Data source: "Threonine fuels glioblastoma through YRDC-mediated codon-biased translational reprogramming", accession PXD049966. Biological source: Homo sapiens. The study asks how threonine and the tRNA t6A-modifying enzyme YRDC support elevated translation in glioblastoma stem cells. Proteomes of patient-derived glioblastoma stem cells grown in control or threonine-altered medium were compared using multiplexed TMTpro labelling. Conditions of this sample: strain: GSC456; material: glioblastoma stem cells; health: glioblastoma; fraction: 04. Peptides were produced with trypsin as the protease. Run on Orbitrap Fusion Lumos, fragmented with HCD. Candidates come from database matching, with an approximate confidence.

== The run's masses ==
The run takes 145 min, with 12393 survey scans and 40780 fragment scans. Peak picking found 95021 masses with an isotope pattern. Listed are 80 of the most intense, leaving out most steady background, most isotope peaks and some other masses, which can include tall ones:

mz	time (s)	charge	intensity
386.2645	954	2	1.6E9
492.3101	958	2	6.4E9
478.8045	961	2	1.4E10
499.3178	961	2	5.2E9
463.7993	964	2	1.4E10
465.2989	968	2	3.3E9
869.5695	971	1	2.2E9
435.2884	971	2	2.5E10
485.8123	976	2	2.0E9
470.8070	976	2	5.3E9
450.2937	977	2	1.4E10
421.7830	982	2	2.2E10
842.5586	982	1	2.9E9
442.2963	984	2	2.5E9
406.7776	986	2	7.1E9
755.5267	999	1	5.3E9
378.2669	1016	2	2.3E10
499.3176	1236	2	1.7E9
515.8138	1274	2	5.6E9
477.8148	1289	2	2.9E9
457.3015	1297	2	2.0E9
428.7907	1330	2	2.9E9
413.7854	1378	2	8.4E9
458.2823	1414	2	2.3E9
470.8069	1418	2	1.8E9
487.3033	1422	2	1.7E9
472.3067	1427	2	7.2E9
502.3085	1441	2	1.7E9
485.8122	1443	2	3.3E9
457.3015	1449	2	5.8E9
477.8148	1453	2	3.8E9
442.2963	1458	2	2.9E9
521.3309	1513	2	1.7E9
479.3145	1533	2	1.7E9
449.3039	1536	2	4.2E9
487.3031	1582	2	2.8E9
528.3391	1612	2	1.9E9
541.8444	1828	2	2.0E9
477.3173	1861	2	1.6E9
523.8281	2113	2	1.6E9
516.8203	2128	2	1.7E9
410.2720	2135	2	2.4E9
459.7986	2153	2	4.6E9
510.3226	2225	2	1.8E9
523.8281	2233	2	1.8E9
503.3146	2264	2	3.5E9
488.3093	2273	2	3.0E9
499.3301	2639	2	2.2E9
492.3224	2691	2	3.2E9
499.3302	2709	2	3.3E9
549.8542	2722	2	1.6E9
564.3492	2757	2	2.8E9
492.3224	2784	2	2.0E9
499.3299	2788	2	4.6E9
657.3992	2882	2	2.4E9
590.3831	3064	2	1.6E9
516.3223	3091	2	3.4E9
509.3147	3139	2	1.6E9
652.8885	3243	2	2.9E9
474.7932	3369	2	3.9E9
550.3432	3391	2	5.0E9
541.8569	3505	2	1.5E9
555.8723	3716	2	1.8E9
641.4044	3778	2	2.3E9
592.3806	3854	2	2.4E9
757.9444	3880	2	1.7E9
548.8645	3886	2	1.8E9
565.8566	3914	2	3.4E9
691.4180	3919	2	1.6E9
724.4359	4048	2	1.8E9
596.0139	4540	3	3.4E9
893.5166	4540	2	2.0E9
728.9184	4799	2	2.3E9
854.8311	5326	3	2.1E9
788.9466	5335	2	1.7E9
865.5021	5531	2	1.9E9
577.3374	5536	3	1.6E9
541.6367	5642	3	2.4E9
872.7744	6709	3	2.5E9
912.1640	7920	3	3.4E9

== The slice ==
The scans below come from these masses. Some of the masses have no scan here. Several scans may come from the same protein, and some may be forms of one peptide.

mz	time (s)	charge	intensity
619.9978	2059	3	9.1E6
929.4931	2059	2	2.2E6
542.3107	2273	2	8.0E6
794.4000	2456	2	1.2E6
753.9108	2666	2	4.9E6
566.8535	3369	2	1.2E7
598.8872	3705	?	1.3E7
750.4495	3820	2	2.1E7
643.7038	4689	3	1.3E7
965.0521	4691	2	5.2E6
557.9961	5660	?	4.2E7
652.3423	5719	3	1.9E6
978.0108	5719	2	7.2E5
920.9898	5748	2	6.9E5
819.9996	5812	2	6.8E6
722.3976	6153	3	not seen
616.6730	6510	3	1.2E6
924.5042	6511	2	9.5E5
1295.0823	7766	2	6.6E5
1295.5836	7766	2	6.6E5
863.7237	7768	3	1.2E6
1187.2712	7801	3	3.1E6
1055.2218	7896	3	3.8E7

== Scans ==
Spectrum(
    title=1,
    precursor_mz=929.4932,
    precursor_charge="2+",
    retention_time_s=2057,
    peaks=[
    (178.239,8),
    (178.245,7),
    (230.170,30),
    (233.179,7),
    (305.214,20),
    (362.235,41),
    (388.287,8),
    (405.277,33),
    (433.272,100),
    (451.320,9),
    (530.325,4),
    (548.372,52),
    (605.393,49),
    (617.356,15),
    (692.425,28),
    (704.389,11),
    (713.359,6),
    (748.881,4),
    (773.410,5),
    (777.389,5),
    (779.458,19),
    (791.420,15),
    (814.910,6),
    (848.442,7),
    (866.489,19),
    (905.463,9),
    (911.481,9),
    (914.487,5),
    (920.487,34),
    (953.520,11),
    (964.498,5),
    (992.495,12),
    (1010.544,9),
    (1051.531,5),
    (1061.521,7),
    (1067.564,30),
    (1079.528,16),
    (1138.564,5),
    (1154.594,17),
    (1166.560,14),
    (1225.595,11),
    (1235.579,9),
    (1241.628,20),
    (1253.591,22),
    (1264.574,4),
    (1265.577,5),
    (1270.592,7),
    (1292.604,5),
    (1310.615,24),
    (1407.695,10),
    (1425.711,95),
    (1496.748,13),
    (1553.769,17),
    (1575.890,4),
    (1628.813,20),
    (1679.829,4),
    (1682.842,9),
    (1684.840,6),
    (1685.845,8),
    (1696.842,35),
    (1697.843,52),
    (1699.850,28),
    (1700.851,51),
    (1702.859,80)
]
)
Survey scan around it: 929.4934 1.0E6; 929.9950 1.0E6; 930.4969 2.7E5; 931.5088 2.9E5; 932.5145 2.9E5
Top hit: (tmtpro)-GAPSSSGGSSSSGPK(tmtpro), very high
Identified fragments: b2 (433.272) | y13 (1425.711) | y2 (548.372) | y3 (605.393) | b1 (362.235) | p-H2O 2+ (920.487) | a2 (405.277) | y9 (1067.564) | y4 (692.425) | b13 (1310.615) | b12 (1253.591) | y11 (1241.628) | tag ion (305.214) | y5 (779.458) | y6 (866.489) | y10 (1154.594) | b10 (1079.528) | b4 (617.356) | b6 (791.420) | b11 (1166.560) | y14 (1496.748) | b9 (992.495) | a12 (1225.595) | y7 (953.520) | b5 (704.389) | b12-H2O (1235.579) | y1 (451.320) | y8 (1010.544) | b8 (905.463) | b10-H2O (1061.521) | b7 (848.442) | y13 2+ (713.359) | a9 (964.498) | b13-H2O (1292.604) | b6-H2O (773.410) | a10 (1051.531) | a11 (1138.564) | y14 2+ (748.881) | b3 (530.325)

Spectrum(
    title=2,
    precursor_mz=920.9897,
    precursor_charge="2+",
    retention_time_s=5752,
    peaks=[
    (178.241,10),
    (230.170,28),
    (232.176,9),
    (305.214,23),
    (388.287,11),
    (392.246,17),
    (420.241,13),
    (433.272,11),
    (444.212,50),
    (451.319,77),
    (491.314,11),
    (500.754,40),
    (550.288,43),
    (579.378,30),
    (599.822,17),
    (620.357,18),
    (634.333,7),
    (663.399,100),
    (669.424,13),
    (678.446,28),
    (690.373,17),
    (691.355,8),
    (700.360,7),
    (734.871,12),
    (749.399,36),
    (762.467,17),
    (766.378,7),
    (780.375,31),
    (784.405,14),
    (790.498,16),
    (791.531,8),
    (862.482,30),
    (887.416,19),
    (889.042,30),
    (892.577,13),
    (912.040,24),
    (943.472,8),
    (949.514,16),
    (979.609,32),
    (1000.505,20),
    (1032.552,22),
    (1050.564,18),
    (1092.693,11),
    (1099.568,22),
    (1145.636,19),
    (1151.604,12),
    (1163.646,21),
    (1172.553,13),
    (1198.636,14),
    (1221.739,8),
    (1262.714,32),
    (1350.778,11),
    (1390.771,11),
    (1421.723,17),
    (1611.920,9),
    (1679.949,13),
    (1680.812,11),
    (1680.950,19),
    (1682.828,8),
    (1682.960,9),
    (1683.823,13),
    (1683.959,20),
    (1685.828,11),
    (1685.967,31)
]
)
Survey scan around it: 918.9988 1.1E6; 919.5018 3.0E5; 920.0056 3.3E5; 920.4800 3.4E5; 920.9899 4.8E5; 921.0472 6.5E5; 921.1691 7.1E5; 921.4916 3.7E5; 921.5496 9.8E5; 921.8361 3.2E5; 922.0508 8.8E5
Top hit: (tmtpro)-QAADYFGDAFK(tmtpro), moderate
Identified fragments: y1 (451.319) | tag ion (305.214) | b6 (1000.505) | b4 (690.373) | b8 (1172.553) | y3 (669.424) | y7 (1151.604) | b1 (433.272)

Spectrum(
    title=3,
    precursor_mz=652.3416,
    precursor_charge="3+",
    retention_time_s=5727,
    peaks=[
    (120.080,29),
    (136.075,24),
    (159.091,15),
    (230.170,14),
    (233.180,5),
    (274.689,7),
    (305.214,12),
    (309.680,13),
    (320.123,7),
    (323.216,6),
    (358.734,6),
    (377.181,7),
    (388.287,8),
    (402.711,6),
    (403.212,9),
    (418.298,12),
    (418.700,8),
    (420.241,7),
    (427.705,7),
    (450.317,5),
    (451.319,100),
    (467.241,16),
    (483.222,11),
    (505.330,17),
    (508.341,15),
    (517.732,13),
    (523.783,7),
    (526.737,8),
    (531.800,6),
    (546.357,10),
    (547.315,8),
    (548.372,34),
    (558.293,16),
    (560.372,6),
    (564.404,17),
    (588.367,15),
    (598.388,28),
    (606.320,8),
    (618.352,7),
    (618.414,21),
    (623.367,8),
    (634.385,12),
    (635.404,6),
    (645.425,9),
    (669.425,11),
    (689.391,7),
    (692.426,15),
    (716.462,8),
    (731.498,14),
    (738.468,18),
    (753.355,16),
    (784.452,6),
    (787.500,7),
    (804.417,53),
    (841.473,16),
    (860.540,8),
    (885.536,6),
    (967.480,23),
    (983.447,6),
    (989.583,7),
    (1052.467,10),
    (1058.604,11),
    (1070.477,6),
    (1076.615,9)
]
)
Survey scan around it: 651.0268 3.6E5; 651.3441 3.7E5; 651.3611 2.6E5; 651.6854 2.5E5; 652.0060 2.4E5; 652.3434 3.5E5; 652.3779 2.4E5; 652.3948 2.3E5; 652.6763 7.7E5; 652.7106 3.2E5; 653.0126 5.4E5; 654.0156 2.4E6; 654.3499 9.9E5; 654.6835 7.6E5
Top hit: (tmtpro)-NQAADYFGDAFK(tmtpro), very high
Identified fragments: y1 (451.319) | b5 (804.417) | F immonium (120.080) | y2 (598.388) | Y immonium (136.075) | b6 (967.480) | y5 (841.473) | tag ion (305.214) | y3 (669.425) | b2 (547.315) | FGD internal (320.123) | b3 (618.352) | b4 (689.391) | y4 (784.452)

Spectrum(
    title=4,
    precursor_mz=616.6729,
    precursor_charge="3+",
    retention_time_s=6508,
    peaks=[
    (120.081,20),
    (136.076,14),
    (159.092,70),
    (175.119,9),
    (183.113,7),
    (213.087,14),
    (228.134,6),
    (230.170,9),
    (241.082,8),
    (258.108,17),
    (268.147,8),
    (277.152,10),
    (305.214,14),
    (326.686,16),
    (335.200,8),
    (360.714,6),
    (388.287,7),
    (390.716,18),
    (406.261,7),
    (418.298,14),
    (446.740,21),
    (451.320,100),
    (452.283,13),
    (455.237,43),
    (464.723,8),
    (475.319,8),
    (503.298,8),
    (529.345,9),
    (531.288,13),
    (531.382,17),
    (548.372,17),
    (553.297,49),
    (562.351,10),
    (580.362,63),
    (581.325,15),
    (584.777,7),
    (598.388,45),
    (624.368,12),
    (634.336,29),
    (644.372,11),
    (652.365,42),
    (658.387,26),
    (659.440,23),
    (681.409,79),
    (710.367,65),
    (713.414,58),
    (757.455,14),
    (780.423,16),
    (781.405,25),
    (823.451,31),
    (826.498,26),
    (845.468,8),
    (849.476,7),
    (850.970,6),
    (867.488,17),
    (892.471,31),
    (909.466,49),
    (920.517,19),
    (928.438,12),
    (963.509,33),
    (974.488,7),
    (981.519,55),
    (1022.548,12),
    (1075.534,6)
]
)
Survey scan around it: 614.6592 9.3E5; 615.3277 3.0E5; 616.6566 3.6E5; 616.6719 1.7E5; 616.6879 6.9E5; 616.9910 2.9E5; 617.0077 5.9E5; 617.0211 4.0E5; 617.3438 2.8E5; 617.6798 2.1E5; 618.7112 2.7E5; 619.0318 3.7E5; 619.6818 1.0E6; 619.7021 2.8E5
Top hit: (tmtpro)-FEELSAWTEK(tmtpro), very high
Identified fragments: y1 (451.320) | y3 (681.409) | W immonium (159.092) | b3 (710.367) | y2 (580.362) | b6 (981.519) | b6-H2O (963.509) | b5-H2O (892.471) | b4 (823.451) | F immonium (120.081) | y5-H2O (920.517) | y4 (867.488) | b2 (581.325) | tag ion (305.214) | b1 (452.283) | y2-H2O (562.351) | y4-H2O (849.476)
Further peaks fit a co-eluting peptide: (tmtpro)-TM(ox)VQELLDFK(tmtpro), 3+, precursor 616.69. Ions: b2 (553.297) | y2 (598.388) | b3 (652.365) | y3 (713.414) | b4 (780.423) | y4 (826.498) | b5 (909.466) | b6 (1022.548)

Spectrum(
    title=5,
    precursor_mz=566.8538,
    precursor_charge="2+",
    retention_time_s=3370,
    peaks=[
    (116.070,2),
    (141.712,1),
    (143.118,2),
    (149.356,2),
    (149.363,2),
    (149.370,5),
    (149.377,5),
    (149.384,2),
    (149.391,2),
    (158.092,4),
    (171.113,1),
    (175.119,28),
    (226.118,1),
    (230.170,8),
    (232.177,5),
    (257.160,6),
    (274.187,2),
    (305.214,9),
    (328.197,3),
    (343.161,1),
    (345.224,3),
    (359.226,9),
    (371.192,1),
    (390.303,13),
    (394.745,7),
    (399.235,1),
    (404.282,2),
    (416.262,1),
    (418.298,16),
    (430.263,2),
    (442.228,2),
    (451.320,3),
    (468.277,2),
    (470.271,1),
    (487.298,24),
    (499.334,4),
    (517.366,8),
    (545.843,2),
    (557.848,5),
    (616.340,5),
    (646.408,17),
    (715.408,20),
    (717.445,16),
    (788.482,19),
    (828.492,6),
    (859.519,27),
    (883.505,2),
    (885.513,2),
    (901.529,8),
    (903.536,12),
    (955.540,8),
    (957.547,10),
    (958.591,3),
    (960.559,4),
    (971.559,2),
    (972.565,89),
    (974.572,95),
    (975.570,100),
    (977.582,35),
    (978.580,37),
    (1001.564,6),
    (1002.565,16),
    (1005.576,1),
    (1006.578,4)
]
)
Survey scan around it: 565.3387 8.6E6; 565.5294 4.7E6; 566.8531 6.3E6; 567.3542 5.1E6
Top hit: (tmtpro)-IVEAAAVR, very high
Identified fragments: y1 (175.119) | b6 (859.519) | y5 (487.298) | y7 (715.408) | b5 (788.482) | b3 (646.408) | b1 (418.298) | b4 (717.445) | a1 (390.303) | tag ion (305.214) | b2 (517.366) | y2-NH3 (257.160) | y6 (616.340) | p-H2O 2+ (557.848) | y1-NH3 (158.092) | b7 (958.591) | y3-NH3 (328.197) | y3 (345.224) | y2 (274.187) | y4 (416.262) | VEAA internal (371.192) | y5-NH3 (470.271) | EAAA internal (343.161) | y4-NH3 (399.235)

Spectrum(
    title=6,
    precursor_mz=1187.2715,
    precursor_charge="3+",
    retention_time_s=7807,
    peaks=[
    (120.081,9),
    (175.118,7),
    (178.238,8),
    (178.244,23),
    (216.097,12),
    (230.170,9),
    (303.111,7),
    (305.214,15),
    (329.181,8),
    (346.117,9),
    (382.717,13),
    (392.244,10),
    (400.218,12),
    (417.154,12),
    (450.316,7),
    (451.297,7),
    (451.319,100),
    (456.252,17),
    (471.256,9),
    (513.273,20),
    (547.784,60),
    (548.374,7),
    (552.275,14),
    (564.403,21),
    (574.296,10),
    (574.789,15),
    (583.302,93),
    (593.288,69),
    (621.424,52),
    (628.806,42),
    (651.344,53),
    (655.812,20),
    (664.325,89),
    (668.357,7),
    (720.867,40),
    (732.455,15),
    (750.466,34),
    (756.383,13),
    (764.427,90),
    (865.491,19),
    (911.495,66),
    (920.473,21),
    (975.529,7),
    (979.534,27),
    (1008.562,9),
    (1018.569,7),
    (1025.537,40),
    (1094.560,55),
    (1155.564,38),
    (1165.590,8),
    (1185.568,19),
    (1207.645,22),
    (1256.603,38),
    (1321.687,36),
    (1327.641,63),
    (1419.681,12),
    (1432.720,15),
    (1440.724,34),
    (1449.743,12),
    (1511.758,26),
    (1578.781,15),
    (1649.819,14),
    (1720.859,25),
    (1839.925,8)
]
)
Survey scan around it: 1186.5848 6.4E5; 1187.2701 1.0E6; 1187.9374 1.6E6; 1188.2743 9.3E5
Top hit: (tmtpro)-SC(cam)VLFNC(cam)AALASQIAAEQNLDNDEGLK(tmtpro), very high
Identified fragments: y1 (451.319) | b4 (764.427) | b5 (911.495) | b9 (1327.641) | y7 2+ (547.784) | y7 (1094.560) | b3 (651.344) | y3 (621.424) | b6 (1025.537) | b8 (1256.603) | y9 (1321.687) | b10 (1440.724) | y4 (750.466) | y6 (979.534) | b11 (1511.758) | y13 (1720.859) | y8 (1207.645) | y2 (564.403) | y5 (865.491) | b7 (1185.568) | tag ion (305.214) | y11 (1578.781) | y4-H2O (732.455) | y10-NH3 (1432.720) | b2 (552.275) | y12 (1649.819) | y10 (1449.743) | LASQ internal (400.218) | SQ internal (216.097) | NC(cam)AA internal (417.154) | b1 (392.244) | NC(cam)A internal (346.117) | F immonium (120.081) | SQI internal (329.181) | b14 (1839.925) | C(cam)AA internal (303.111)

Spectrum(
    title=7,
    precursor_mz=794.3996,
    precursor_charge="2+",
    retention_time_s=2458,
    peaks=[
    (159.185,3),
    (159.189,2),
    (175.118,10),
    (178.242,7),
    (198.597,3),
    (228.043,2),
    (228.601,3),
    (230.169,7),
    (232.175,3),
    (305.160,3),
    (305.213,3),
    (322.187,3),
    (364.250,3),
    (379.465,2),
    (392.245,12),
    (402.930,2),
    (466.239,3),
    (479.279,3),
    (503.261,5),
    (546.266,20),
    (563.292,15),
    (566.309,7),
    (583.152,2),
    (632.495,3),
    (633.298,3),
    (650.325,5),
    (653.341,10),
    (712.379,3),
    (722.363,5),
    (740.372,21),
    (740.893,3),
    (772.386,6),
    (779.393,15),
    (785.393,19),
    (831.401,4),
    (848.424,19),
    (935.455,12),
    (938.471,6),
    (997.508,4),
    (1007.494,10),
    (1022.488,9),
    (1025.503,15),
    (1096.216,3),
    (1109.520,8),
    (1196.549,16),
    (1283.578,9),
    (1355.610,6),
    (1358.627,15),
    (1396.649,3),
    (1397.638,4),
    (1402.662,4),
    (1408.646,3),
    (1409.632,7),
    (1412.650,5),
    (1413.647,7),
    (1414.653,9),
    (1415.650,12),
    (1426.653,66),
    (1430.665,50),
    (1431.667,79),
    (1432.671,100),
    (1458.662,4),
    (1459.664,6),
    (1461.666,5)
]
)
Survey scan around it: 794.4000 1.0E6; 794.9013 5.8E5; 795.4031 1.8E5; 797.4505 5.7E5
Top hit: (tmtpro)-SSSSSPTSPGSFR, very high
Identified fragments: b5 (740.372) | y5-NH3 (546.266) | y8 (848.424) | p-H2O 2+ (785.393) | y12 (1196.549) | b8 (1025.503) | y5 (563.292) | y9 (935.455) | b1 (392.245) | y1 (175.118) | b8-H2O (1007.494) | b4 (653.341) | y10 (1022.488) | y11 (1109.520) | b3 (566.309) | b7 (938.471) | y6 (650.325) | b5-H2O (722.363) | a8 (997.508) | y8-NH3 (831.401) | y4 (466.239) | a1 (364.250) | y2-NH3 (305.160) | y2 (322.187) | y6-NH3 (633.298) | a5 (712.379) | b2 (479.279) | tag ion (305.213)

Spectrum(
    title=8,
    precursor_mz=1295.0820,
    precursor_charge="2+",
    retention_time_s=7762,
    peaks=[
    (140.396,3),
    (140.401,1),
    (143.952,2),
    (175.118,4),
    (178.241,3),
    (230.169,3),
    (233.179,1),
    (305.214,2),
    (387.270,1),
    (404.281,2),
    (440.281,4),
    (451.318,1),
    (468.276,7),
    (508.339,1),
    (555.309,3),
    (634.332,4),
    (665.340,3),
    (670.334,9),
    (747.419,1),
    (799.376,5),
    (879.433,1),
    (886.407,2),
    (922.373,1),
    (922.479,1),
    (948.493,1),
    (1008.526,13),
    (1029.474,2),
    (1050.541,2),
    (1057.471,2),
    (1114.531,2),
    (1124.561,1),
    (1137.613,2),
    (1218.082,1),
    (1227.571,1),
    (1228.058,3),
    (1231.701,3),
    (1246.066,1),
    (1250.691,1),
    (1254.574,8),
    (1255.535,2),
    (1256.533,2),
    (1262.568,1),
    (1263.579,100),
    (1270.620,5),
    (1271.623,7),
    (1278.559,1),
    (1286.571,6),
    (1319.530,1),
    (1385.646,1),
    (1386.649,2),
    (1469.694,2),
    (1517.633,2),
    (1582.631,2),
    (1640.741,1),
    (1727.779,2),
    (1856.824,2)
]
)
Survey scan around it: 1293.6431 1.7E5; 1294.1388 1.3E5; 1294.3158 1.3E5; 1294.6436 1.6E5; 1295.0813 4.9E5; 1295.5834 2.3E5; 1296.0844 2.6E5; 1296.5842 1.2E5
Top hit: (tmtpro)-YSDESGNM(ox)DFDNFISC(cam)LVR, very high
Identified fragments: y8 (1008.526) | b3 (670.334) | b1 (468.276) | y10 isotope (1271.623) | p-NH3 2+ (1286.571) | b4 (799.376) | y10 (1270.620) | y1 (175.118) | a1 (440.281) | y5 (634.332) | b2 (555.309) | tag ion (305.214) | b5 (886.407) | b9-CH4SO isotope (1256.533) | b11-CH4SO (1517.633) | b9-CH4SO (1255.535) | b7 (1057.471) | a7 (1029.474) | y11 isotope (1386.649) | b9 (1319.530) | y6 (747.419) | y11 (1385.646) | y3 (387.270)

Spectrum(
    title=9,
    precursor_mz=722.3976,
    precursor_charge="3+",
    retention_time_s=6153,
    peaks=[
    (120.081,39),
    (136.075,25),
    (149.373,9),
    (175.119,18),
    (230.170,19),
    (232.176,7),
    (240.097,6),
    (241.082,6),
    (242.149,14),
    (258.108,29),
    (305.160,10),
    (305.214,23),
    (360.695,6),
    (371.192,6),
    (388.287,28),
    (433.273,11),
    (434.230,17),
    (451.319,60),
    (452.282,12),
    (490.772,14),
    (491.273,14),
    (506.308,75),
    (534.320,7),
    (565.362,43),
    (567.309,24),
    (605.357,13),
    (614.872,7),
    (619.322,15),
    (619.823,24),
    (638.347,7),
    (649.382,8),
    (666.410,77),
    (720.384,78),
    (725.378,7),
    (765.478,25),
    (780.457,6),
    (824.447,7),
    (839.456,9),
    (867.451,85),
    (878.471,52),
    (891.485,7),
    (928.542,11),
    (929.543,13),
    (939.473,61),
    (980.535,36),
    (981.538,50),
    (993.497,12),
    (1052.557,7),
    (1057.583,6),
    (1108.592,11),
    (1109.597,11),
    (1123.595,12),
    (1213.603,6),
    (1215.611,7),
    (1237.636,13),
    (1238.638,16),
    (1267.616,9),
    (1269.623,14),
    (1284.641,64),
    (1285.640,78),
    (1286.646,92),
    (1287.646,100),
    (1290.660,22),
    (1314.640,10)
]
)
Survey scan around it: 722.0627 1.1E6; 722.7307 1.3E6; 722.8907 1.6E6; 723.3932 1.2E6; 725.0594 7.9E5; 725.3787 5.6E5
Top hit: (tmtpro)-QTADFLQEYVTNK(tmtpro), very high
Identified fragments: b5 (867.451) | b4 (720.384) | y3 (666.410) | y1 (451.319) | y2 (565.362) | F immonium (120.081) | b6 (980.535) | Y immonium (136.075) | y4 (765.478) | tag ion (305.214) | b8 isotope (1238.638) | b8 (1237.636) | b3 (605.357) | y5 isotope (929.543) | b1 (433.273) | b7 isotope (1109.597) | y5 (928.542) | b7 (1108.592) | a5 (839.456) | y3-NH3 (649.382) | b2 (534.320) | LQE internal (371.192) | y6 (1057.583)

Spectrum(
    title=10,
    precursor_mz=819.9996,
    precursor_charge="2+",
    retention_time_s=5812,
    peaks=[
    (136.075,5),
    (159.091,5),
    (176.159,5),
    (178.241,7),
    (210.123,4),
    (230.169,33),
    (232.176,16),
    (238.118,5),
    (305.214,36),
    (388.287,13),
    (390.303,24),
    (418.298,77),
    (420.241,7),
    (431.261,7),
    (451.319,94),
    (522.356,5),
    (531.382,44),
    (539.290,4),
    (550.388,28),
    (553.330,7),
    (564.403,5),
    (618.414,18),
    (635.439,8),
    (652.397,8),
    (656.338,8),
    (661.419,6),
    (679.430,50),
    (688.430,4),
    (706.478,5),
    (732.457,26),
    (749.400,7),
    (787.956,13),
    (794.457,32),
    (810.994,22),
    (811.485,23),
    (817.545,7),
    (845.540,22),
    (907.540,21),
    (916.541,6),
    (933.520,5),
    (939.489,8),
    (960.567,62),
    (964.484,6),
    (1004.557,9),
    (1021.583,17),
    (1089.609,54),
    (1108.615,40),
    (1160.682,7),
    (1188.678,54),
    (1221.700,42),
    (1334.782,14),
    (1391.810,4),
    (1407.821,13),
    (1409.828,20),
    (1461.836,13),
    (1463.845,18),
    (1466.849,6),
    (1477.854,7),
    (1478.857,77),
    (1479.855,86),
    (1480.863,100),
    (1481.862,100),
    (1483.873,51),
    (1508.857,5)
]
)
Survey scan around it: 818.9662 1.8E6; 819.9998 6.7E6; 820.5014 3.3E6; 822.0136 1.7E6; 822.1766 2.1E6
Top hit: (tmtpro)-LLSNLDEVK(tmtpro), very high
Identified fragments: y1 (451.319) | b1 (418.298) | b6 (960.567) | b7 (1089.609) | b8 (1188.678) | y3 (679.430) | b2 (531.382) | y8 (1221.700) | y7 (1108.615) | tag ion (305.214) | y4 (794.457) | y2 (550.388) | b4 (732.457) | a1 (390.303) | p-NH3 2+ (811.485) | p-H2O 2+ (810.994) | b5 (845.540) | y5 (907.540) | b3 (618.414) | y6 (1021.583) | y6-NH3 (1004.557) | a5 (817.545) | a8 (1160.682) | y3-H2O (661.419)

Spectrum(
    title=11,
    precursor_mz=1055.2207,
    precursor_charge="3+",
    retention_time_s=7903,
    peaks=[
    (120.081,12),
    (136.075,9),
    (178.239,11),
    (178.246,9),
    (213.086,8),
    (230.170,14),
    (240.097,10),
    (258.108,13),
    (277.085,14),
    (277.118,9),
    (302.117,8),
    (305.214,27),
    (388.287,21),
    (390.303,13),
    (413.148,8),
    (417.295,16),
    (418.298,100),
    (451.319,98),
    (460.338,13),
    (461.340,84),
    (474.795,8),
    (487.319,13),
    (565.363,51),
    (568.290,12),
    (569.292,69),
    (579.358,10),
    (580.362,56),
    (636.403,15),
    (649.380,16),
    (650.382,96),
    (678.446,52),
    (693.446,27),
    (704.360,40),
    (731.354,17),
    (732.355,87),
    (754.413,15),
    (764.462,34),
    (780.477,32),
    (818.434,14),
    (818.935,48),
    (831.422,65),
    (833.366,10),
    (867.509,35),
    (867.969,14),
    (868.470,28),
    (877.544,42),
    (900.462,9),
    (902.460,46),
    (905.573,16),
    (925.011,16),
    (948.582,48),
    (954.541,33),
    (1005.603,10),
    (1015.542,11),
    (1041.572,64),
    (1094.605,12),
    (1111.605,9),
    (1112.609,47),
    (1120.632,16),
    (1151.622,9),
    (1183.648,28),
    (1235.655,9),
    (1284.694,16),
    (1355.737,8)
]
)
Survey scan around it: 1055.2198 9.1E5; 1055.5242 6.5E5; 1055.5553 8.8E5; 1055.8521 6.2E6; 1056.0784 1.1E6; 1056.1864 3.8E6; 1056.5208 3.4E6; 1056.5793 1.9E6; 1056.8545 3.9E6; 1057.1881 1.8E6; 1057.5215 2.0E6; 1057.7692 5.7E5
Top hit: (tmtpro)-LFAQLAGDDM(ox)EVSATELM(ox)NILNK(tmtpro), very high
Identified fragments: b1 (418.298) | y1 (451.319) | y3 (678.446) | b2 (565.363) | b6 (948.582) | b5 (877.544) | b4 (764.462) | tag ion (305.214) | b8 (1120.632) | y5 (905.573) | b3 (636.403) | a1 (390.303) | F immonium (120.081) | b7 (1005.603) | b9 (1235.655)

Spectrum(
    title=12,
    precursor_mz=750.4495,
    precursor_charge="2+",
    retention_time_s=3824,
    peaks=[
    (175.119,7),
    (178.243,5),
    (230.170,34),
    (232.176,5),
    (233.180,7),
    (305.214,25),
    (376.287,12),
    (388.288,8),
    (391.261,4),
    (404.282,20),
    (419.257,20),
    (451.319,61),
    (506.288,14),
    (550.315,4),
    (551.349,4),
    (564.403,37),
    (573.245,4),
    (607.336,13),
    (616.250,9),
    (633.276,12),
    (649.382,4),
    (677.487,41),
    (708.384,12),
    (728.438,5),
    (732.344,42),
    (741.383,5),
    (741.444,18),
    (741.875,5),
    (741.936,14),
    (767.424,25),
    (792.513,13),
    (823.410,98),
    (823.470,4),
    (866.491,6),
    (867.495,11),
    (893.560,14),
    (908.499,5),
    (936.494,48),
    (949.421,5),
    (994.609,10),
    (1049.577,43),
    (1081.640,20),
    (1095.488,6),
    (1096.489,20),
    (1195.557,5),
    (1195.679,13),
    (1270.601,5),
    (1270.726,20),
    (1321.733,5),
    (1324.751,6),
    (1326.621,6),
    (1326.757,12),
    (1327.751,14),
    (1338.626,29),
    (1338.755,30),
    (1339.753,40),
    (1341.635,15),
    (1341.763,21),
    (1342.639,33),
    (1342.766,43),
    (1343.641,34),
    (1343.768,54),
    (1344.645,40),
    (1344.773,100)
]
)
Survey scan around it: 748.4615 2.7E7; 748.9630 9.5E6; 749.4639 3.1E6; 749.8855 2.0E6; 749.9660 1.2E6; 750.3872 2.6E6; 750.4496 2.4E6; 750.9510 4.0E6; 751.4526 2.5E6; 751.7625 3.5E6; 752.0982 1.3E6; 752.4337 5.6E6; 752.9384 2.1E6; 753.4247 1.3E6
Top hit: (tmtpro)-NSTTDILK(tmtpro), very high
Identified fragments: b5 (823.410) | y1 (451.319) | b6 (936.494) | b7 (1049.577) | y3 (677.487) | y2 (564.403) | tag ion (305.214) | y7 (1081.640) | b1 (419.257) | p-H2O 2+ (741.444) | p-NH3 2+ (741.936) | y5 (893.560) | b2 (506.288) | y4 (792.513) | b3 (607.336) | b4 (708.384) | y6 (994.609) | a6 (908.499) | a1 (391.261)
Further peaks fit a co-eluting peptide: (tmtpro)-VFTDVPSNC(cam)R, 2+, precursor 749.88. Ions: y1 (175.119) | b2 (551.349) | y5 (633.276) | y6 (732.344) | b4 (767.424) | b5 (866.491) | y9 (1095.488)

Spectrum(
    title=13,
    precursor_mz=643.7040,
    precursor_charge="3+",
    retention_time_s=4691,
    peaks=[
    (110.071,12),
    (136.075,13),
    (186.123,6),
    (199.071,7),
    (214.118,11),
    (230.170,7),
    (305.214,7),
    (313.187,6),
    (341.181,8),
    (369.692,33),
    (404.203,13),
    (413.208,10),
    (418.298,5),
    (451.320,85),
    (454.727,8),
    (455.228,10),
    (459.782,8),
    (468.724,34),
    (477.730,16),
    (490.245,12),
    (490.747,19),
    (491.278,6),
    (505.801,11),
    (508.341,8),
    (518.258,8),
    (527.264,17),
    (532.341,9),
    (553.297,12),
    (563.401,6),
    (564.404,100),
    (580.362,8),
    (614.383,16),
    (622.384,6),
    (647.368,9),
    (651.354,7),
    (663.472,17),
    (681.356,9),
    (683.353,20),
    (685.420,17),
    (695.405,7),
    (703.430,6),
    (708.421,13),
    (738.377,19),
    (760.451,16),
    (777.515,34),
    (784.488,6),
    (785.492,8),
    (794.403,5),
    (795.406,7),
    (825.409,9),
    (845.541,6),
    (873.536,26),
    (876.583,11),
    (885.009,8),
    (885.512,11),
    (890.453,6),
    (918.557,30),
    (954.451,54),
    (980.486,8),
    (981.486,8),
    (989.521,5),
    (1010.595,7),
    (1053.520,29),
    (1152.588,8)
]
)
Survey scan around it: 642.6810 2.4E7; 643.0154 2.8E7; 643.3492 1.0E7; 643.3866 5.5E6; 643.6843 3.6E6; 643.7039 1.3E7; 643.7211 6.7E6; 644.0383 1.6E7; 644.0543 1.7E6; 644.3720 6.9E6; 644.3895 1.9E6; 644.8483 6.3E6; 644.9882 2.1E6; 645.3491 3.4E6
Top hit: (tmtpro)-TM(ox)QGSEVVNVLK(tmtpro), very high
Identified fragments: y2 (564.404) | y1 (451.320) | b6 (954.451) | y4 (777.515) | b7 (1053.520) | b4 (738.377) | y3 (663.472) | b2 (553.297) | y5 (876.583) | VN internal (214.118) | b5 (825.409) | b3 (681.356) | b8 (1152.588) | tag ion (305.214) | b6-CH4SO (890.453) | VVN internal (313.187) | VN-CO internal (186.123) | b7-CH4SO (989.521)

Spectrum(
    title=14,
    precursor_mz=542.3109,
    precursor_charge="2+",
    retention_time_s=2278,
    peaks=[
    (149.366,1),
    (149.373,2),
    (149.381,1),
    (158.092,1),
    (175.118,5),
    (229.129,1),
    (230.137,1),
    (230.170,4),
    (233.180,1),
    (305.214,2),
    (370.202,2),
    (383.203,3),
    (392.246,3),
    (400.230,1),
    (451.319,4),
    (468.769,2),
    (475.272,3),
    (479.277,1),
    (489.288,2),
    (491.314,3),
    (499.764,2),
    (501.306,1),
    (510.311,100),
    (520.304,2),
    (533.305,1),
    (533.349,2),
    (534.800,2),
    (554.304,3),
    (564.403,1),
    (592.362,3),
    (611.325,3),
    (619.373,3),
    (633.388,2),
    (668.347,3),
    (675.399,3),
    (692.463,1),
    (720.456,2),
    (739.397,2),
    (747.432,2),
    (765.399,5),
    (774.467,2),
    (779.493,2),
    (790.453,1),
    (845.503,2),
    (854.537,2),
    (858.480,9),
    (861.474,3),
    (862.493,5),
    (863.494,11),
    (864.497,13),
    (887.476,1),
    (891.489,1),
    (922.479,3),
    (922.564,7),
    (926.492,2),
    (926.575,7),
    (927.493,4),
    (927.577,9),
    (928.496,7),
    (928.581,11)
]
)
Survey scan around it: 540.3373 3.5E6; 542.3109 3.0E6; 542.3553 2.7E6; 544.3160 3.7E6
Top hit: (tmtpro)-SSLM(ox)VAR, high
Identified fragments: p-CH4SO 2+ (510.311) | y1 (175.118) | b3 (592.362) | b1 (392.246) | b4-CH4SO (675.399) | b4 (739.397) | tag ion (305.214) | b5-CH4SO (774.467) | b6-CH4SO (845.503) | p-H2O 2+ (533.305) | y2-NH3 (229.129) | b2 (479.277) | b6-H2O (891.489) | y1-NH3 (158.092)

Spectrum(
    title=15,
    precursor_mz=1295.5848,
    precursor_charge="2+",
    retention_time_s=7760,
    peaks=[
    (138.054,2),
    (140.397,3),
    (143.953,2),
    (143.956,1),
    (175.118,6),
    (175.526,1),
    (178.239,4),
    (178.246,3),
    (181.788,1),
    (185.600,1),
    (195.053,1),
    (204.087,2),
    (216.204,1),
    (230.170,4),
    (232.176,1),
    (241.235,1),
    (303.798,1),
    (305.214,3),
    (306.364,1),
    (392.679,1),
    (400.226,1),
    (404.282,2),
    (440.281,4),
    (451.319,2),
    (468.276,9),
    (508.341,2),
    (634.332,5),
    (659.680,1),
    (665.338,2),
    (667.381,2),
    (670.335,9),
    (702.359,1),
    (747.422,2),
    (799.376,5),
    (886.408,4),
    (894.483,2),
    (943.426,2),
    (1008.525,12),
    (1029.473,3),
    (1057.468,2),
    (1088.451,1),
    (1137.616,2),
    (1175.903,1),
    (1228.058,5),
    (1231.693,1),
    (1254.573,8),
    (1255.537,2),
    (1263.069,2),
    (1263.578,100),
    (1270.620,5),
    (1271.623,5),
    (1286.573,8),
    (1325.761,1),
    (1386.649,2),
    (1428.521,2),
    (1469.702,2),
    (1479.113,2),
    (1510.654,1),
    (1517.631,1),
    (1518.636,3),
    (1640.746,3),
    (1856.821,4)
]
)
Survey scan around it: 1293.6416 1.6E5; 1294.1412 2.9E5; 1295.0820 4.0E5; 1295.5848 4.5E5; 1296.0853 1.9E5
Top hit: (tmtpro)-YSDESGNM(ox)DFDNFISC(cam)LVR with an M+1 precursor, very high
Identified fragments: p-CH4SO 2+ isotope (1263.578) | y8 (1008.525) | b3 (670.335) | b1 (468.276) | p-NH3 2+ (1286.573) | y1 (175.118) | y5 (634.332) | y10 isotope (1271.623) | y10 (1270.620) | b4 (799.376) | a1 (440.281) | b5 (886.408) | b11-CH4SO isotope (1518.636) | tag ion (305.214) | a7 (1029.473) | b7 (1057.468) | b9-CH4SO (1255.537) | y7 (894.483) | p-CH4SO 2+ (1263.069) | y6 (747.422) | b6 (943.426) | b11-CH4SO (1517.631)

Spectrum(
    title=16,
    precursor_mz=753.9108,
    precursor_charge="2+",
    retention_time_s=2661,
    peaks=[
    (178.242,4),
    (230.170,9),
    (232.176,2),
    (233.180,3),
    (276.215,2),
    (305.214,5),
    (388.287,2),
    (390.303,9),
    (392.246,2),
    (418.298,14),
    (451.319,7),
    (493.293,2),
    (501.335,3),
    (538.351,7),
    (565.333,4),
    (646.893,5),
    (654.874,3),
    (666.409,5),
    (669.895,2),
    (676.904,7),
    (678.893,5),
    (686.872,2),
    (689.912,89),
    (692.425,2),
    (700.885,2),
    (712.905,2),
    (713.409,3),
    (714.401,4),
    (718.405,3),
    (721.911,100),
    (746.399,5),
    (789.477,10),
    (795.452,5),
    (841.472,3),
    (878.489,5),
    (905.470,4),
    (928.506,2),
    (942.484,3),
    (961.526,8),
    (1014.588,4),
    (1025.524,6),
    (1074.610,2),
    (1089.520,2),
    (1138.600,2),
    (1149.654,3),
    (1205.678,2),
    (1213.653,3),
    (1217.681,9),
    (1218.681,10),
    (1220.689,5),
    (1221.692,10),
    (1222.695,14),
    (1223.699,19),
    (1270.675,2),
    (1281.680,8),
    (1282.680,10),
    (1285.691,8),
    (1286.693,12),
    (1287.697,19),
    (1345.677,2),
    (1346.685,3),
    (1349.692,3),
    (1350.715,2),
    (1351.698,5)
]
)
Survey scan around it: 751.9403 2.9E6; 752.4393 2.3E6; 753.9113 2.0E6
Top hit: (tmtpro)-LM(ox)M(ox)EQSK(tmtpro), high
Identified fragments: p-CH4SO 2+ (721.911) | b1 (418.298) | a1 (390.303) | y1 (451.319) | y2 (538.351) | y6-CH4SO (1025.524) | y3 (666.409) | y5-CH4SO (878.489) | tag ion (305.214) | y4 (795.452) | b5-CH4SO (905.470) | b2 (565.333) | b2-CH4SO (501.335) | y5 (942.484) | y6 (1089.520)

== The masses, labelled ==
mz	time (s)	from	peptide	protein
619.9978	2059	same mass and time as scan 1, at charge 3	(tmtpro)-GAPSSSGGSSSSGPK(tmtpro)	DCLK2
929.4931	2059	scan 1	(tmtpro)-GAPSSSGGSSSSGPK(tmtpro)	DCLK2
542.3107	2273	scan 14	(tmtpro)-SSLM(ox)VAR	AKAP8L
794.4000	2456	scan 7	(tmtpro)-SSSSSPTSPGSFR	DCLK2
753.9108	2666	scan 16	(tmtpro)-LM(ox)M(ox)EQSK(tmtpro)	AKAP8L
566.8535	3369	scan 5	(tmtpro)-IVEAAAVR	RPS26 (or a close relative)
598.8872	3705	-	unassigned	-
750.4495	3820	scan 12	(tmtpro)-NSTTDILK(tmtpro)	MIPEP
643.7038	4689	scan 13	(tmtpro)-TM(ox)QGSEVVNVLK(tmtpro)	PDCD6IP
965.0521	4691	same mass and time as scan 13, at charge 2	(tmtpro)-TM(ox)QGSEVVNVLK(tmtpro)	PDCD6IP
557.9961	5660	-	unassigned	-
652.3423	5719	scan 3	(tmtpro)-NQAADYFGDAFK(tmtpro)	PDCD6IP
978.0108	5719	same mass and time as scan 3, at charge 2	(tmtpro)-NQAADYFGDAFK(tmtpro)	PDCD6IP
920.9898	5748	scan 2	(tmtpro)-QAADYFGDAFK(tmtpro) (uncertain)	PDCD6IP, if the peptide is right
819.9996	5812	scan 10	(tmtpro)-LLSNLDEVK(tmtpro)	PDCD6IP
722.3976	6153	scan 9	(tmtpro)-QTADFLQEYVTNK(tmtpro)	AKAP8L
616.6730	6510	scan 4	(tmtpro)-FEELSAWTEK(tmtpro)	OPTN
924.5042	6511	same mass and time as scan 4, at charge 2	(tmtpro)-FEELSAWTEK(tmtpro)	OPTN
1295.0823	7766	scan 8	(tmtpro)-YSDESGNM(ox)DFDNFISC(cam)LVR	CAPNS1
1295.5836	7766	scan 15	(tmtpro)-YSDESGNM(ox)DFDNFISC(cam)LVR with an M+1 precursor	CAPNS1
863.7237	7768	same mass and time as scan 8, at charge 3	(tmtpro)-YSDESGNM(ox)DFDNFISC(cam)LVR	CAPNS1
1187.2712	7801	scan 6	(tmtpro)-SC(cam)VLFNC(cam)AALASQIAAEQNLDNDEGLK(tmtpro)	PDCD6IP
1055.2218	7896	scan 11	(tmtpro)-LFAQLAGDDM(ox)EVSATELM(ox)NILNK(tmtpro)	CAPNS1

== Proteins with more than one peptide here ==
- Scans 1 and 7: 2 peptides of Serine/threonine-protein kinase DCLK2 (DCLK2, Q8N568). These scans cover residues 26-40 and 337-349 of its 766 residues.
- Scans 3, 6, 10 and 13: 4 peptides of Programmed cell death 6-interacting protein (PDCD6IP, Q8WUM4). These scans cover residues 121-147, 218-229, 542-553 and 555-563 of its 868 residues. Scan 2 may belong here too.
- Scans 8, 11 and 15: 2 peptides of Calpain small subunit 1 (CAPNS1, P04632). These scans cover residues 104-126 and 217-235 of its 268 residues.
- Scans 9, 14 and 16: 3 peptides of A-kinase anchor protein 8-like (AKAP8L, Q9ULX6). These scans cover residues 427-439, 513-519 and 521-527 of its 646 residues.